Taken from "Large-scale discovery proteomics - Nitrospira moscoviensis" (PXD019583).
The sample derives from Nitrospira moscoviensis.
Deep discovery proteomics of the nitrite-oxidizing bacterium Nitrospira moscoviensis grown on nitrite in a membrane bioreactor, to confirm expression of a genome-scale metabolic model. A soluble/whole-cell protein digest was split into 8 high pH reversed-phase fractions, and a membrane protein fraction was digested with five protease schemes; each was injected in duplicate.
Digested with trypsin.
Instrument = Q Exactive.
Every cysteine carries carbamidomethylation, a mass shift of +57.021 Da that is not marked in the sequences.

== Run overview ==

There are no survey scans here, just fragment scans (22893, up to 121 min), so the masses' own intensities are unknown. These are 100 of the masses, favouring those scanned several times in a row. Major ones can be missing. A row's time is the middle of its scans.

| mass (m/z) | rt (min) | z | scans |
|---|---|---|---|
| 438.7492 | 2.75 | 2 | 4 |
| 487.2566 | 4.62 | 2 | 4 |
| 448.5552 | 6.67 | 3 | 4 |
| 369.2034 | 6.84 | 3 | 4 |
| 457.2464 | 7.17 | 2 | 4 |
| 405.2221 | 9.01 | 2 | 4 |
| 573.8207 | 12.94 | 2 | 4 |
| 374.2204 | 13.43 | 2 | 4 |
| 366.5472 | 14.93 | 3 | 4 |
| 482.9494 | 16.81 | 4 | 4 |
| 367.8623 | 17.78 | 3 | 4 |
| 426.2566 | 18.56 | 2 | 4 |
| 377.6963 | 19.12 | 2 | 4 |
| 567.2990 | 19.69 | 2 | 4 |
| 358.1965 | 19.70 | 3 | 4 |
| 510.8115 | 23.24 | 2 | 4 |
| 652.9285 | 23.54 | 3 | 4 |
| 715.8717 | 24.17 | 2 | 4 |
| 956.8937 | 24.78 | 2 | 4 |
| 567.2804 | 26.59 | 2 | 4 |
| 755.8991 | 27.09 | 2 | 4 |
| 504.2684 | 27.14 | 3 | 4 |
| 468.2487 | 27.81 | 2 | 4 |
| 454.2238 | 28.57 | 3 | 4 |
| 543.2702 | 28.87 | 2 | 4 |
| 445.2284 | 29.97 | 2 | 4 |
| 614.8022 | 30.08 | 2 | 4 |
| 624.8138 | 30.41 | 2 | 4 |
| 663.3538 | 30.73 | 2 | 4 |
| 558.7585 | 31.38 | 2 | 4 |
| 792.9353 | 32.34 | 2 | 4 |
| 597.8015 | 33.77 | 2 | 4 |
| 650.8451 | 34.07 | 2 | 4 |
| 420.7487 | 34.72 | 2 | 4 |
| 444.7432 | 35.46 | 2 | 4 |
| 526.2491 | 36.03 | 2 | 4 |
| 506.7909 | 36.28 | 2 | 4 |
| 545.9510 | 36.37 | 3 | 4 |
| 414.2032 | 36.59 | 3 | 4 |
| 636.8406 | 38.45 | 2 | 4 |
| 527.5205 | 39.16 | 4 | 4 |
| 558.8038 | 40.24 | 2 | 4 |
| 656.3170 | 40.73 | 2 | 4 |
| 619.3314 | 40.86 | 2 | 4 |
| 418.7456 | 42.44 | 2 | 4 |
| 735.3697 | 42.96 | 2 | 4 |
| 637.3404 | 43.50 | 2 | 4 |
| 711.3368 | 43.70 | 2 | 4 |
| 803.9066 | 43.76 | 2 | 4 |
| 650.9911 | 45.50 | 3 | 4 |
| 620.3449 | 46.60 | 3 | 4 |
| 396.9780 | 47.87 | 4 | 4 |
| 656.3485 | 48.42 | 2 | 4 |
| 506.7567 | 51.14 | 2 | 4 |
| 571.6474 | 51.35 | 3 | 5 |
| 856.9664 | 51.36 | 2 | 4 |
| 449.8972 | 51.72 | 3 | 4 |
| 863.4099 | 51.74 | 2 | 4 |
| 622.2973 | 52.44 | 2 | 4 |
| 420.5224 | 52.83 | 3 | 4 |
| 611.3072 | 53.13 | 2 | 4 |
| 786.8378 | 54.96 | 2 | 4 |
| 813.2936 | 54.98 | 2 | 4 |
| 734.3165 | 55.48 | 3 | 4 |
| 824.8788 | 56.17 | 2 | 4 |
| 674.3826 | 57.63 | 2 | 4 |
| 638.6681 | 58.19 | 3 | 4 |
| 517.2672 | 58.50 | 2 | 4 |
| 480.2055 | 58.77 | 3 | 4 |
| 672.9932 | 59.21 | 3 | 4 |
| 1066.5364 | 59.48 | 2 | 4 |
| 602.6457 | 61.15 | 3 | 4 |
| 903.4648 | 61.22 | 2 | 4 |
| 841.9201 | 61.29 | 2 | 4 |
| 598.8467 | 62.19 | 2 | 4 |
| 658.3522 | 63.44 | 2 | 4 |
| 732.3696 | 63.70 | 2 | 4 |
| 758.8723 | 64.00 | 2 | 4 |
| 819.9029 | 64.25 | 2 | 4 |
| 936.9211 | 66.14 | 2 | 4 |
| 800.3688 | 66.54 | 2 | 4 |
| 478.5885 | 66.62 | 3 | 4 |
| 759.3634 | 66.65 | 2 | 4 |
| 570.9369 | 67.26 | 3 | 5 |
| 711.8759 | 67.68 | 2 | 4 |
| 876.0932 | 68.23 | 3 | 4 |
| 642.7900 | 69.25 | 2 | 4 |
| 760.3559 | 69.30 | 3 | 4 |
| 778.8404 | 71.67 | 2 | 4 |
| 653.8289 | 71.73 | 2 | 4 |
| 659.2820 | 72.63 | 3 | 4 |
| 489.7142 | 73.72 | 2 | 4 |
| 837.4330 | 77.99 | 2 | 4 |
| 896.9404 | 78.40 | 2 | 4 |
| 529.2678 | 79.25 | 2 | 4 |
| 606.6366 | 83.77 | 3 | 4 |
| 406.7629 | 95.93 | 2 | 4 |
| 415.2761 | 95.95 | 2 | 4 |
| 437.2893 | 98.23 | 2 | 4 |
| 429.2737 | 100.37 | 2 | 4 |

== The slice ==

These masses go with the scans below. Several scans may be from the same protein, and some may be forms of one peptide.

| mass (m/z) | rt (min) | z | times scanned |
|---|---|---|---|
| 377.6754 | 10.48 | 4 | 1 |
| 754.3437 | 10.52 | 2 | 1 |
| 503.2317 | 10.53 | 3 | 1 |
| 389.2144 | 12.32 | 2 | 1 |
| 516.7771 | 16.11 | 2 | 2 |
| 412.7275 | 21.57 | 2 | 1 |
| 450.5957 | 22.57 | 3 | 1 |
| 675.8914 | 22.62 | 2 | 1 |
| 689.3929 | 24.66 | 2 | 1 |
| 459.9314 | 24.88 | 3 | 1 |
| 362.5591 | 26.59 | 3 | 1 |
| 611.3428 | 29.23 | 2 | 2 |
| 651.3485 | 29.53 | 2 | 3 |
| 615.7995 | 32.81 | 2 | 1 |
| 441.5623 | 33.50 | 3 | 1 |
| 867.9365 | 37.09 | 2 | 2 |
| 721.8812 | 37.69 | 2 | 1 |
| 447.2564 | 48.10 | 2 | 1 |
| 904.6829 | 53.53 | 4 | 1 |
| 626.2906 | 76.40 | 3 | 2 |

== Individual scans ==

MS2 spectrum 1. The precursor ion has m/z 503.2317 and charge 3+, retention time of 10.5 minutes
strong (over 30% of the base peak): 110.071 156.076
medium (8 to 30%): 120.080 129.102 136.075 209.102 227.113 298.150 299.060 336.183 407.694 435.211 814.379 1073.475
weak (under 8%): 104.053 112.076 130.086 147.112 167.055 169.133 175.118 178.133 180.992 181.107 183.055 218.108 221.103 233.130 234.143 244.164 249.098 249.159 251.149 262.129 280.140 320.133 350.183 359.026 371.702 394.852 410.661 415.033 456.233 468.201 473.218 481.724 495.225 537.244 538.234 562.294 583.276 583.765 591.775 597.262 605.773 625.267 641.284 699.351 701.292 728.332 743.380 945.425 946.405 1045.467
Marked peaks: [(104.05, "immonium M"), (110.07, "immonium H"), (136.08, "immonium Y"), (156.08, "y1+"), (209.10, "y2-H2O+"), (218.11, "y4++"), (227.11, "y2+"), (249.16, "a2+"), (280.14, "y3-H2O+"), (298.15, "y3+"), (350.18, "b5++"), (407.69, "b6++"), (435.21, "y4+"), (468.20, "MQHA internal"), (473.22, "b7++"), (537.24, "b8++"), (538.23, "REHD internal"), (562.29, "b4+"), (597.26, "b9-NH3++"), (605.77, "b9++"), (641.28, "b10++"), (699.35, "b5+"), (814.38, "b6+"), (945.43, "b7+"), (946.41, "y8+"), (1073.48, "b8+")]
Peptide candidates:
#1 LYREHDMQHAAH | high

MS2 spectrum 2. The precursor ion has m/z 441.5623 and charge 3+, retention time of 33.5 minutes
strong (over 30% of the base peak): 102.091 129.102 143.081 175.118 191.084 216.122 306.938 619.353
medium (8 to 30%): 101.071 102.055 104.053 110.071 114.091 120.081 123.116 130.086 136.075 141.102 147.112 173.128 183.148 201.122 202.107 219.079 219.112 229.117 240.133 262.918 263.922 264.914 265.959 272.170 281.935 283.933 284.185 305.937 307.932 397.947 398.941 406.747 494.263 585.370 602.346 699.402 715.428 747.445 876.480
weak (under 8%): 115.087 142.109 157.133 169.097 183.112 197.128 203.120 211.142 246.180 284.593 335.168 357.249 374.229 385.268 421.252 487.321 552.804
Marked peaks: [(102.06, "immonium E"), (104.05, "immonium M"), (120.08, "immonium F"), (175.12, "y1+"), (191.08, "a2+"), (219.08, "b2+"), (374.23, "y6++"), (421.25, "y3+"), (494.26, "y8-H2O++"), (552.80, "y9++"), (619.35, "y5+"), (747.45, "y6+"), (876.48, "y7+")]
Peptide candidates:
#1 SMVEEKPTFVR | high

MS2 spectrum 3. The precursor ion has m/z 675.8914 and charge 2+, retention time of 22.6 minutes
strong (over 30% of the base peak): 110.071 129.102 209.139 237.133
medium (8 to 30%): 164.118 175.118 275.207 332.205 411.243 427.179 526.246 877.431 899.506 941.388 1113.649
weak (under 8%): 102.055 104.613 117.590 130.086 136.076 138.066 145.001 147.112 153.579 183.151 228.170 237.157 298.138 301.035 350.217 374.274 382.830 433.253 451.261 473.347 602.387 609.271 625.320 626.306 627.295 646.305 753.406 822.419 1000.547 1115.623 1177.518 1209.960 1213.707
Marked peaks: [(102.06, "immonium E"), (110.07, "immonium H"), (129.10, "y1-H2O+"), (130.09, "y1-NH3+"), (147.11, "y1+"), (209.14, "a2+"), (228.17, "VK internal"), (237.13, "b2+"), (275.21, "y2+"), (298.14, "PAE internal"), (332.21, "b3-H2O+"), (350.22, "b3+"), (374.27, "y3+"), (427.18, "PAEE internal"), (433.25, "b4-H2O+"), (451.26, "b4+"), (473.35, "y4+"), (526.25, "PAEEV internal"), (602.39, "y5+"), (625.32, "PAEEVV internal"), (877.43, "b8+"), (899.51, "y8+"), (1000.55, "y9+"), (1113.65, "y10+")]
Peptide candidates:
#1 HVLTPAEEVVKK selected as M+1 | high

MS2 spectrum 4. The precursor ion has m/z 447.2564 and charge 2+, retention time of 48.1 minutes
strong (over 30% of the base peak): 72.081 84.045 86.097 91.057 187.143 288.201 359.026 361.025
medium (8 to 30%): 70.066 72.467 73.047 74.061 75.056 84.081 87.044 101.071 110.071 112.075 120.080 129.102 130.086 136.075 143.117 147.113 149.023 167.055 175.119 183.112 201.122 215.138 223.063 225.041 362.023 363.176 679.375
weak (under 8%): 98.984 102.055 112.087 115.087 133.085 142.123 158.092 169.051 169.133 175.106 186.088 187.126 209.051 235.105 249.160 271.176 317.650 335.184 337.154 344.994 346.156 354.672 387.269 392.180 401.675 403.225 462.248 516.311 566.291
Marked peaks: [(74.06, "a1+"), (86.10, "immonium L/I"), (112.09, "immonium R-NH3"), (136.08, "immonium Y"), (158.09, "y1-NH3+"), (175.12, "y1+"), (187.14, "a2+"), (215.14, "b2+"), (271.18, "y2-NH3+"), (288.20, "y2+"), (392.18, "LYD internal"), (403.23, "y3+"), (566.29, "y4+"), (679.38, "y5+")]
Peptide candidates:
#1 TILYDLR | high

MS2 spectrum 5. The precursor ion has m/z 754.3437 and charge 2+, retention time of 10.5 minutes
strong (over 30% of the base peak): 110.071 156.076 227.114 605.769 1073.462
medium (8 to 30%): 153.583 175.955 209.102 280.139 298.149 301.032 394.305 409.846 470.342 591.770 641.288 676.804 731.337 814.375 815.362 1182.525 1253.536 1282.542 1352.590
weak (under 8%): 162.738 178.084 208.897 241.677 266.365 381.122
Same neutral mass as scan 1, in a different charge state and at about the same time. The peaks in common include that scan's b6+, b8+, b9++, b10++, y1+, y2+ and y3+.
Marked peaks: [(110.07, "immonium H"), (156.08, "y1+"), (209.10, "y2-H2O+"), (227.11, "y2+"), (280.14, "y3-H2O+"), (298.15, "y3+"), (605.77, "b9++"), (641.29, "b10++"), (676.80, "b11++"), (814.38, "b6+"), (1073.46, "b8+"), (1352.59, "b11+")]
Peptide candidates:
#1 LYREHDMQHAAH | fairly high

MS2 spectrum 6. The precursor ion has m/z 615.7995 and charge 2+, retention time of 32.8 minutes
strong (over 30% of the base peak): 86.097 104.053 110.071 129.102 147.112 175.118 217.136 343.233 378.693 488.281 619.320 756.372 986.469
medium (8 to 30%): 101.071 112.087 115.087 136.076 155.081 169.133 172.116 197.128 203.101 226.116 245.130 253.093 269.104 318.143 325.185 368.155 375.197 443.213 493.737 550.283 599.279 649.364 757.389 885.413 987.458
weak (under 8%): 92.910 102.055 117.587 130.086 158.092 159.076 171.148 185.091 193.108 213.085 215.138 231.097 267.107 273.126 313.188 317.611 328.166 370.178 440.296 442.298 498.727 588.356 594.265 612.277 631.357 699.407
Marked peaks: [(86.10, "immonium L/I"), (102.06, "immonium E"), (104.05, "immonium M"), (110.07, "immonium H"), (112.09, "immonium R-NH3"), (158.09, "y1-NH3+"), (175.12, "y1+"), (197.13, "LT-H2O internal"), (203.10, "TE-CO internal"), (213.09, "TE-H2O internal"), (215.14, "LT internal"), (217.14, "a2+"), (231.10, "TE internal"), (245.13, "b2+"), (267.11, "EH internal"), (269.10, "HM internal"), (328.17, "b3-H2O+"), (368.16, "TEH internal"), (370.18, "y6-NH3++"), (375.20, "y3+"), (378.69, "y6++"), (443.21, "y7++"), (488.28, "y4+"), (493.74, "y8++"), (550.28, "y9++"), (594.27, "b5-H2O+"), (612.28, "b5+"), (619.32, "y5+"), (756.37, "y6+"), (885.41, "y7+"), (986.47, "y8+")]
Peptide candidates:
#1 MLTEHMIAER | high

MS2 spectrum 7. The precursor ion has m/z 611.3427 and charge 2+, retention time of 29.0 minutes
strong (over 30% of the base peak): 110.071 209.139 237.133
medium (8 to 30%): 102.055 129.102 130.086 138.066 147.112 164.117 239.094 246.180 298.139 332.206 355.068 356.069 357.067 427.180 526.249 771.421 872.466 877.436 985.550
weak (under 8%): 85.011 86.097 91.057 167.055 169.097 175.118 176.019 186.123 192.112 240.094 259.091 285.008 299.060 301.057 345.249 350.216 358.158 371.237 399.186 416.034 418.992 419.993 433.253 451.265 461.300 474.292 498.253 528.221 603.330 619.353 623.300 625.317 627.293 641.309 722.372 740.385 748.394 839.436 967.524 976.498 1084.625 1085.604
Marked peaks: [(86.10, "immonium L/I"), (102.06, "immonium E"), (110.07, "immonium H"), (129.10, "y1-H2O+"), (130.09, "y1-NH3+"), (147.11, "y1+"), (169.10, "PA internal"), (209.14, "a2+"), (237.13, "b2+"), (246.18, "y2+"), (259.09, "EE internal"), (298.14, "PAE internal"), (332.21, "b3-H2O+"), (345.25, "y3+"), (350.22, "b3+"), (358.16, "EEV internal"), (399.19, "TPAE internal"), (427.18, "PAEE internal"), (433.25, "b4-H2O+"), (451.27, "b4+"), (474.29, "y4+"), (526.25, "PAEEV internal"), (603.33, "y5+"), (619.35, "b6+"), (625.32, "PAEEVV internal"), (748.39, "b7+"), (771.42, "y7+"), (872.47, "y8+"), (877.44, "b8+"), (976.50, "b9+"), (985.55, "y9+"), (1084.63, "y10+")]
Peptide candidates:
#1 HVLTPAEEVVK | high

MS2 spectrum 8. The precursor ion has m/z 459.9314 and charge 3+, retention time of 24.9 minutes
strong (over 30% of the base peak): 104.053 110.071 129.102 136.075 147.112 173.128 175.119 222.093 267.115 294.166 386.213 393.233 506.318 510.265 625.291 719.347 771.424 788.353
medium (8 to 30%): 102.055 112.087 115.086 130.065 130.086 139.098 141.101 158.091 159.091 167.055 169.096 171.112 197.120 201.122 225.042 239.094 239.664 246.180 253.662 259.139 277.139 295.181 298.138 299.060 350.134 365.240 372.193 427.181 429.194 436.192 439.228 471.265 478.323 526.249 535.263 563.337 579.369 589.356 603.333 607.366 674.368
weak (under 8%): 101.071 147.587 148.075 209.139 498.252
Relative to scan 7, this peptide measures about 156.10 Da heavier. Shared peaks include that scan's y1+, y2+, y5+ and y7+. Moved by the same mass: that scan's b2+ to 393.23 (b3+ here), b3+ to 506.32 (b4+ here), b4+ to 607.37 (b5+ here).
Marked peaks: [(102.06, "immonium E"), (110.07, "immonium H"), (112.09, "immonium R-NH3"), (129.10, "y1-H2O+"), (130.09, "y1-NH3+"), (147.11, "y1+"), (147.59, "b2++"), (173.13, "y3++"), (197.12, "b3++"), (246.18, "y2+"), (253.66, "b4++"), (277.14, "b2-NH3+"), (294.17, "b2+"), (295.18, "b5-H2O++"), (298.14, "PAE internal"), (365.24, "a3+"), (386.21, "y7++"), (393.23, "b3+"), (427.18, "PAEE internal"), (429.19, "AEEV internal"), (478.32, "a4+"), (506.32, "b4+"), (526.25, "PAEEV internal"), (579.37, "a5+"), (589.36, "b5-H2O+"), (603.33, "y5+"), (607.37, "b5+"), (674.37, "y6+"), (771.42, "y7+")]
Peptide candidates:
#1 RHVLTPAEEVVK | high
Probably mixed in: MYDAYTR, charge 2, m/z 460.20; its peaks: y1+ 175.12, y3+ 439.23, y4+ 510.27, y5+ 625.29, y6+ 788.35

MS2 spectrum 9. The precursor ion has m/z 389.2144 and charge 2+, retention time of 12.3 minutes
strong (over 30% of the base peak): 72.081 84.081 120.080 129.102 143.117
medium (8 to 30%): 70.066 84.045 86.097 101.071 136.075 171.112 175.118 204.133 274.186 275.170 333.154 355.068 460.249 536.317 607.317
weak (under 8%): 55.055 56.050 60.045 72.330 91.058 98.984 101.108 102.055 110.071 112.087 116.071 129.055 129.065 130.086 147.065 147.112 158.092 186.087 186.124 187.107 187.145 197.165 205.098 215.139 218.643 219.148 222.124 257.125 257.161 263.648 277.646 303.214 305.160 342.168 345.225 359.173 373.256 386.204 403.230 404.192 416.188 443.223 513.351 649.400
Marked peaks: [(72.08, "immonium V"), (84.05, "immonium Q-NH3"), (84.08, "immonium K-NH3"), (101.07, "immonium Q"), (101.11, "immonium K"), (120.08, "immonium F"), (129.07, "AG internal"), (129.10, "y1-H2O+"), (130.09, "y1-NH3+"), (143.12, "a2+"), (147.11, "y1+"), (158.09, "GQ-CO internal"), (171.11, "b2+"), (186.09, "GQ internal"), (186.12, "y2-H2O+"), (187.11, "y2-NH3+"), (204.13, "y2+"), (205.10, "FG internal"), (257.13, "GQA internal"), (257.16, "y3-H2O+"), (275.17, "y3+"), (333.15, "FGQ internal"), (386.20, "y4-NH3+"), (403.23, "y4+"), (404.19, "FGQA internal"), (443.22, "y5-NH3+"), (460.25, "y5+"), (607.32, "y6+")]
Peptide candidates:
#1 AVFGQAGK | high

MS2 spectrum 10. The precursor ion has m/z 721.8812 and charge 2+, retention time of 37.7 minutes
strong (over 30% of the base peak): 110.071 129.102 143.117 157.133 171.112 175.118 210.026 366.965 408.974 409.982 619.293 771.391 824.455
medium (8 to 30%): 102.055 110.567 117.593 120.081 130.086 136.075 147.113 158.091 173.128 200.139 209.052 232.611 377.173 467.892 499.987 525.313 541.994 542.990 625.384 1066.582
Marked peaks: [(102.06, "immonium E"), (157.13, "a2+"), (158.09, "y1-NH3+"), (175.12, "y1+"), (377.17, "y3+"), (619.29, "y5+"), (824.46, "b8+"), (1066.58, "b10+")]
Peptide candidates:
#1 AITVRPADLESDR | fairly high

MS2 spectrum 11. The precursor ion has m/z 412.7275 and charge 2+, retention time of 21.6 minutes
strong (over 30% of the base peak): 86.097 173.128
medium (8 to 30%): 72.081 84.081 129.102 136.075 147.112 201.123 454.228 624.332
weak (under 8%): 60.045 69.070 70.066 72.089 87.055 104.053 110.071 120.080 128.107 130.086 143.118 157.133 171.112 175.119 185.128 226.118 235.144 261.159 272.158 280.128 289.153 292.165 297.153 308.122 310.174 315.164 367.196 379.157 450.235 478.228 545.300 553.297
Marked peaks: [(60.05, "a1+"), (72.08, "immonium V"), (84.08, "immonium K-NH3"), (86.10, "immonium L/I"), (129.10, "y1-H2O+"), (130.09, "y1-NH3+"), (136.08, "immonium Y"), (143.12, "AV-CO internal"), (147.11, "y1+"), (157.13, "LA-CO internal"), (171.11, "AV internal"), (173.13, "a2+"), (185.13, "LA internal"), (201.12, "b2+"), (272.16, "b3+"), (292.17, "y2-H2O+"), (308.12, "SGY internal"), (310.17, "y2+"), (315.16, "AVSG internal"), (367.20, "y3+"), (454.23, "y4+"), (553.30, "y5+"), (624.33, "y6+")]
Peptide candidates:
#1 SLAVSGYK | high

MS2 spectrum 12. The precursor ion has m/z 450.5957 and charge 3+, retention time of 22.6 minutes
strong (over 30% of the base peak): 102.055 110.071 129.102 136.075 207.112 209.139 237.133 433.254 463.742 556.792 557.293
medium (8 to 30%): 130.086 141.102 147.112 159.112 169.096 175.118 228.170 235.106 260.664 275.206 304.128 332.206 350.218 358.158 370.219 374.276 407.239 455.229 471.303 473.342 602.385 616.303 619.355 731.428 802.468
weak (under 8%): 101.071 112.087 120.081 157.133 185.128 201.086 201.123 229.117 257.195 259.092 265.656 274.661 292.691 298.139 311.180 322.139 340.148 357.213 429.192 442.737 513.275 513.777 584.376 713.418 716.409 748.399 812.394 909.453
Relative to scan 7, this peptide measures about 128.09 Da heavier. Shared peaks include scan 7's b2+, b3+, b6+, b7+ and y1+. Shifted by that mass: scan 7's y2+ to 374.28 (y3+ here), y3+ to 473.34 (y4+ here), y4+ to 602.39 (y5+ here), y5+ to 731.43 (y6+ here).
Marked peaks: [(102.06, "immonium E"), (110.07, "immonium H"), (129.10, "y1-H2O+"), (130.09, "y1-NH3+"), (147.11, "y1+"), (209.14, "a2+"), (237.13, "b2+"), (257.20, "y2-H2O+"), (265.66, "b5-H2O++"), (274.66, "b5++"), (275.21, "y2+"), (292.69, "y5-H2O++"), (298.14, "PAE internal"), (332.21, "b3-H2O+"), (340.15, "EEV-H2O internal"), (350.22, "b3+"), (357.21, "y6-H2O++"), (358.16, "EEV internal"), (374.28, "y3+"), (433.25, "b4-H2O+"), (473.34, "y4+"), (584.38, "y5-H2O+"), (602.39, "y5+"), (619.36, "b6+"), (713.42, "y6-H2O+"), (731.43, "y6+"), (748.40, "b7+"), (802.47, "y7+")]
Peptide candidates:
#1 HVLTPAEEVVKK | high

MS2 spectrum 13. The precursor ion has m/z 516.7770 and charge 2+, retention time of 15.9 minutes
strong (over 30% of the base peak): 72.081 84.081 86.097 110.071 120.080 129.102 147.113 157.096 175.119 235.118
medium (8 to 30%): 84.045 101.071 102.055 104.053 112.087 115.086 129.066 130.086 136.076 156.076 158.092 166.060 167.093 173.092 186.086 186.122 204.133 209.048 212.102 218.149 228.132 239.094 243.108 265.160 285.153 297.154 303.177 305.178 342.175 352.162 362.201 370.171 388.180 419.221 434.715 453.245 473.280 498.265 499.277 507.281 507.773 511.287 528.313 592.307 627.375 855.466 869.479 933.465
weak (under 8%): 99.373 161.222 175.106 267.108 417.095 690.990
Marked peaks: [(72.08, "immonium V"), (84.05, "immonium Q-NH3"), (84.08, "immonium K-NH3"), (101.07, "immonium Q"), (104.05, "immonium M"), (129.10, "a2+"), (130.09, "y1-NH3+"), (147.11, "y1+"), (157.10, "b2+"), (218.15, "y2+"), (228.13, "b3+"), (243.11, "GAN internal"), (285.15, "ANV internal"), (342.18, "b4+"), (507.77, "p-H2O++"), (528.31, "y5-CH4SO+"), (592.31, "y5+"), (627.38, "y6-CH4SO+"), (869.48, "y9-CH4SO+"), (933.47, "y9+")]
Peptide candidates:
#1 VGANVQM[+15.9949]VAK | high

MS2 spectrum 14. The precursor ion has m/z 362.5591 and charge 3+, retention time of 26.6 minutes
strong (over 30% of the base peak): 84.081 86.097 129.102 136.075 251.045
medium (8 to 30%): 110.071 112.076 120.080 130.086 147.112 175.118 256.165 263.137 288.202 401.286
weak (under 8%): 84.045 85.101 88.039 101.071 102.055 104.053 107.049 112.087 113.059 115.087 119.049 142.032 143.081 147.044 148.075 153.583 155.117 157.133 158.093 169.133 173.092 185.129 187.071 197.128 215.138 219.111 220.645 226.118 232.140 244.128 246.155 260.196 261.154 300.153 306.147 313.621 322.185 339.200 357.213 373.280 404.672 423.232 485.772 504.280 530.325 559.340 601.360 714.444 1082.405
Marked peaks: [(84.05, "immonium E-H2O"), (84.08, "immonium K-NH3"), (86.10, "immonium L/I"), (88.04, "immonium D"), (102.06, "immonium E"), (112.09, "immonium R-NH3"), (158.09, "y1-NH3+"), (175.12, "y1+"), (226.12, "b2-H2O+"), (244.13, "b2+"), (288.20, "y2+"), (357.21, "DKL internal"), (401.29, "y3+"), (530.33, "y4+"), (601.36, "y5+"), (714.44, "y6+")]
Peptide candidates:
#1 KDKLAELIR | high

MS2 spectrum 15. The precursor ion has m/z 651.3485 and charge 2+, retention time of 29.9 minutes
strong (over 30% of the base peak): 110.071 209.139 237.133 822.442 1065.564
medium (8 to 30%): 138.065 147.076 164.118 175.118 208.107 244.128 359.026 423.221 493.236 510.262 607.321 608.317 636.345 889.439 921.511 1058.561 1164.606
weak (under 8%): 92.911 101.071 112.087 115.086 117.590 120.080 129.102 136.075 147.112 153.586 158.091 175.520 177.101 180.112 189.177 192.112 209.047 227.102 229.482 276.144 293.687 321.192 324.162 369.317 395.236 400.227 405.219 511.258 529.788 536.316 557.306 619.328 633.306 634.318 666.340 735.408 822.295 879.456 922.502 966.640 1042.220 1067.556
Marked peaks: [(101.07, "immonium Q"), (110.07, "immonium H"), (112.09, "immonium R-NH3"), (147.08, "y1+"), (209.14, "a2+"), (227.10, "y2-NH3+"), (237.13, "b2+"), (244.13, "y2+"), (324.16, "b3+"), (400.23, "SVGR internal"), (405.22, "b4-H2O+"), (423.22, "PPLD internal"), (529.79, "b10++"), (619.33, "b6-NH3+"), (636.35, "b6+"), (666.34, "y6+"), (822.44, "y7+"), (879.46, "y8+"), (1058.56, "b10+"), (1065.56, "y10+")]
Peptide candidates:
#1 HVSVGRPPLDPQ | high

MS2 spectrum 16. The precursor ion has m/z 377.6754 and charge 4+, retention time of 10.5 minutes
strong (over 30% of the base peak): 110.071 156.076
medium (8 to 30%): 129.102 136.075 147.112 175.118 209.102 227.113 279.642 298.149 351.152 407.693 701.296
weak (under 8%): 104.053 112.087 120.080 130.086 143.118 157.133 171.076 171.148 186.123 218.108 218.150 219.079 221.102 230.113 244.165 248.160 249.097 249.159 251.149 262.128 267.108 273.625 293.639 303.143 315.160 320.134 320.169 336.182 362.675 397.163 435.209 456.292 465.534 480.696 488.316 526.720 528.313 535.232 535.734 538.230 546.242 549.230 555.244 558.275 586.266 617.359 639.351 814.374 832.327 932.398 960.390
Same neutral mass as scan 5, in a different charge state and at about the same time. Recurring here: that scan's b6+, y1+, y2+ and y3+.
Marked peaks: [(104.05, "immonium M"), (110.07, "immonium H"), (112.09, "immonium R-NH3"), (136.08, "immonium Y"), (156.08, "y1+"), (209.10, "y2-H2O+"), (218.11, "y4++"), (227.11, "y2+"), (249.10, "EH-H2O internal"), (249.16, "a2+"), (267.11, "EH internal"), (273.63, "y5-NH3++"), (298.15, "y3+"), (320.17, "YR internal"), (397.16, "MQH internal"), (407.69, "b6++"), (435.21, "y4+"), (465.53, "y11+++"), (546.24, "y5-NH3+"), (586.27, "YREH internal"), (814.37, "b6+")]
Peptide candidates:
#1 LYREHDMQHAAH | high

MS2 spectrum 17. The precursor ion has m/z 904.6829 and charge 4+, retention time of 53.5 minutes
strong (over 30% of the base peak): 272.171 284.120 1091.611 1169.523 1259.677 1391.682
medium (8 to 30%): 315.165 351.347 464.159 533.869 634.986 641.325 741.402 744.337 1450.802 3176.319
Marked peaks: none
Peptide candidates: not identified

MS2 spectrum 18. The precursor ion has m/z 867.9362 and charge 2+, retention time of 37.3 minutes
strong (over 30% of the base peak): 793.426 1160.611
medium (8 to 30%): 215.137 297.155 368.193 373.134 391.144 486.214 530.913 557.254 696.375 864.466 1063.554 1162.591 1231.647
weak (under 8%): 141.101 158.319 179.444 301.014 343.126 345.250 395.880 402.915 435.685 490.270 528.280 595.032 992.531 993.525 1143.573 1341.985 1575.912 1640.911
Marked peaks: [(215.14, "TL internal"), (297.16, "PAQ internal"), (368.19, "APAQ internal"), (373.13, "b4-H2O+"), (391.14, "b4+"), (486.21, "b5-H2O+"), (528.28, "y6+"), (557.25, "b6-H2O+"), (696.38, "y8+"), (793.43, "y9+"), (864.47, "y10+"), (992.53, "y11+"), (1063.55, "y12+"), (1143.57, "y13-NH3+"), (1160.61, "y13+"), (1231.65, "y14+")]
Peptide candidates:
#1 SSDTLAPAQAPPAAGPAGR | high

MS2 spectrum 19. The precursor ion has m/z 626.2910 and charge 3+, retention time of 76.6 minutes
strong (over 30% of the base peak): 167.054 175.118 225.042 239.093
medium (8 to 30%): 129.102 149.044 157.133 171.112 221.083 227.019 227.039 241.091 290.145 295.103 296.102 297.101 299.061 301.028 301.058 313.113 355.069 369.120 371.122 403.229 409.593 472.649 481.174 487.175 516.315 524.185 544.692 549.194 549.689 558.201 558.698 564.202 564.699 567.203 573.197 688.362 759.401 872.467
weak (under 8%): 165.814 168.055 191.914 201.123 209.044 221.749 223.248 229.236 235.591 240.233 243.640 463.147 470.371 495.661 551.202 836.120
Marked peaks: none
Peptide candidates: no reliable match

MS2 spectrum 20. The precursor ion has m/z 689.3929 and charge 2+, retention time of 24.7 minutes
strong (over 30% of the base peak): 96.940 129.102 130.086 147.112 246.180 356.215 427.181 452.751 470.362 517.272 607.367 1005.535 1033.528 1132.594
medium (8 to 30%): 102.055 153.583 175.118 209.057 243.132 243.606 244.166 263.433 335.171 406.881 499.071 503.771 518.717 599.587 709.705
The same neutral mass as scan 8, in a different charge state and at about the same time. Shared peaks include scan 8's b5+, y1+ and y2+.
Marked peaks: [(102.06, "immonium E"), (129.10, "y1-H2O+"), (130.09, "y1-NH3+"), (147.11, "y1+"), (246.18, "y2+"), (427.18, "PAEE internal"), (452.75, "b8++"), (517.27, "b9++"), (607.37, "b5+"), (1005.54, "a9+"), (1033.53, "b9+"), (1132.59, "b10+")]
Peptide candidates:
#1 RHVLTPAEEVVK | fairly high

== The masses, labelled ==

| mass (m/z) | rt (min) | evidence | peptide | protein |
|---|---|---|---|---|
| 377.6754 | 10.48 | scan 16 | LYREHDMQHAAH | DUF465 domain-containing protein (A0A0K2GBD3) |
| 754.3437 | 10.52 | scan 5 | LYREHDMQHAAH | DUF465 domain-containing protein (A0A0K2GBD3) |
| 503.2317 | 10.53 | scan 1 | LYREHDMQHAAH | DUF465 domain-containing protein (A0A0K2GBD3) |
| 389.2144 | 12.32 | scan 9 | AVFGQAGK | purD |
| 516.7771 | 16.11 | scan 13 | VGANVQM[+15.9949]VAK | udg |
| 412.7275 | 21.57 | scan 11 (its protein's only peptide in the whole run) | SLAVSGYK | Uncharacterized protein (A0A0K2GGJ7) (rests on one peptide) |
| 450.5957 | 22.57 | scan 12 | HVLTPAEEVVKK | DUF465 domain-containing protein (A0A0K2GBD3) |
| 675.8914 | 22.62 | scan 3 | HVLTPAEEVVKK selected as M+1 | DUF465 domain-containing protein (A0A0K2GBD3) |
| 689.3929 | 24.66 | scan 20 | RHVLTPAEEVVK | DUF465 domain-containing protein (A0A0K2GBD3) |
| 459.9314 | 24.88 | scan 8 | RHVLTPAEEVVK | DUF465 domain-containing protein (A0A0K2GBD3) |
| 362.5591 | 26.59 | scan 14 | KDKLAELIR | DUF465 domain-containing protein (A0A0K2GBD3) |
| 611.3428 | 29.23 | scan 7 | HVLTPAEEVVK | DUF465 domain-containing protein (A0A0K2GBD3) |
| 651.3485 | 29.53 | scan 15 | HVSVGRPPLDPQ | udg |
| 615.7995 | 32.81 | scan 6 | MLTEHMIAER | DUF465 domain-containing protein (A0A0K2GBD3) |
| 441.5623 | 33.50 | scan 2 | SMVEEKPTFVR | histidine kinase (A0A0K2G6N8) |
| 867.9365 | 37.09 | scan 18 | SSDTLAPAQAPPAAGPAGR | histidine kinase (A0A0K2G6N8) |
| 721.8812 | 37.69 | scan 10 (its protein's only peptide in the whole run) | AITVRPADLESDR | N-acetyltransferase domain-containing protein (A0A0K2GFN9) (rests on one peptide) |
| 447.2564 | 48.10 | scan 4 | TILYDLR | histidine kinase (A0A0K2G6N8) |
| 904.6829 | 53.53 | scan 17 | unlabelled | - |
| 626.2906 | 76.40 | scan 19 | unlabelled | - |

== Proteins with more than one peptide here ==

- Scans 1, 3, 5, 6, 7, 8, 12, 14, 16 and 20: 6 peptides of DUF465 domain-containing protein (NITMOv2_1470, A0A0K2GBD3). These scans cover residues 1-10, 38-50 and 60-80 of its 80 residues.
- Scans 2, 4 and 18: 3 peptides of histidine kinase (NITMOv2_0155, A0A0K2G6N8). These scans cover residues 9-27, 121-131 and 353-359 of its 495 residues.
- Scans 13 and 15: 2 peptides of UDP-glucose 6-dehydrogenase (udg, A0A0K2GIT0). These scans cover residues 231-240 and 427-438 of its 438 residues.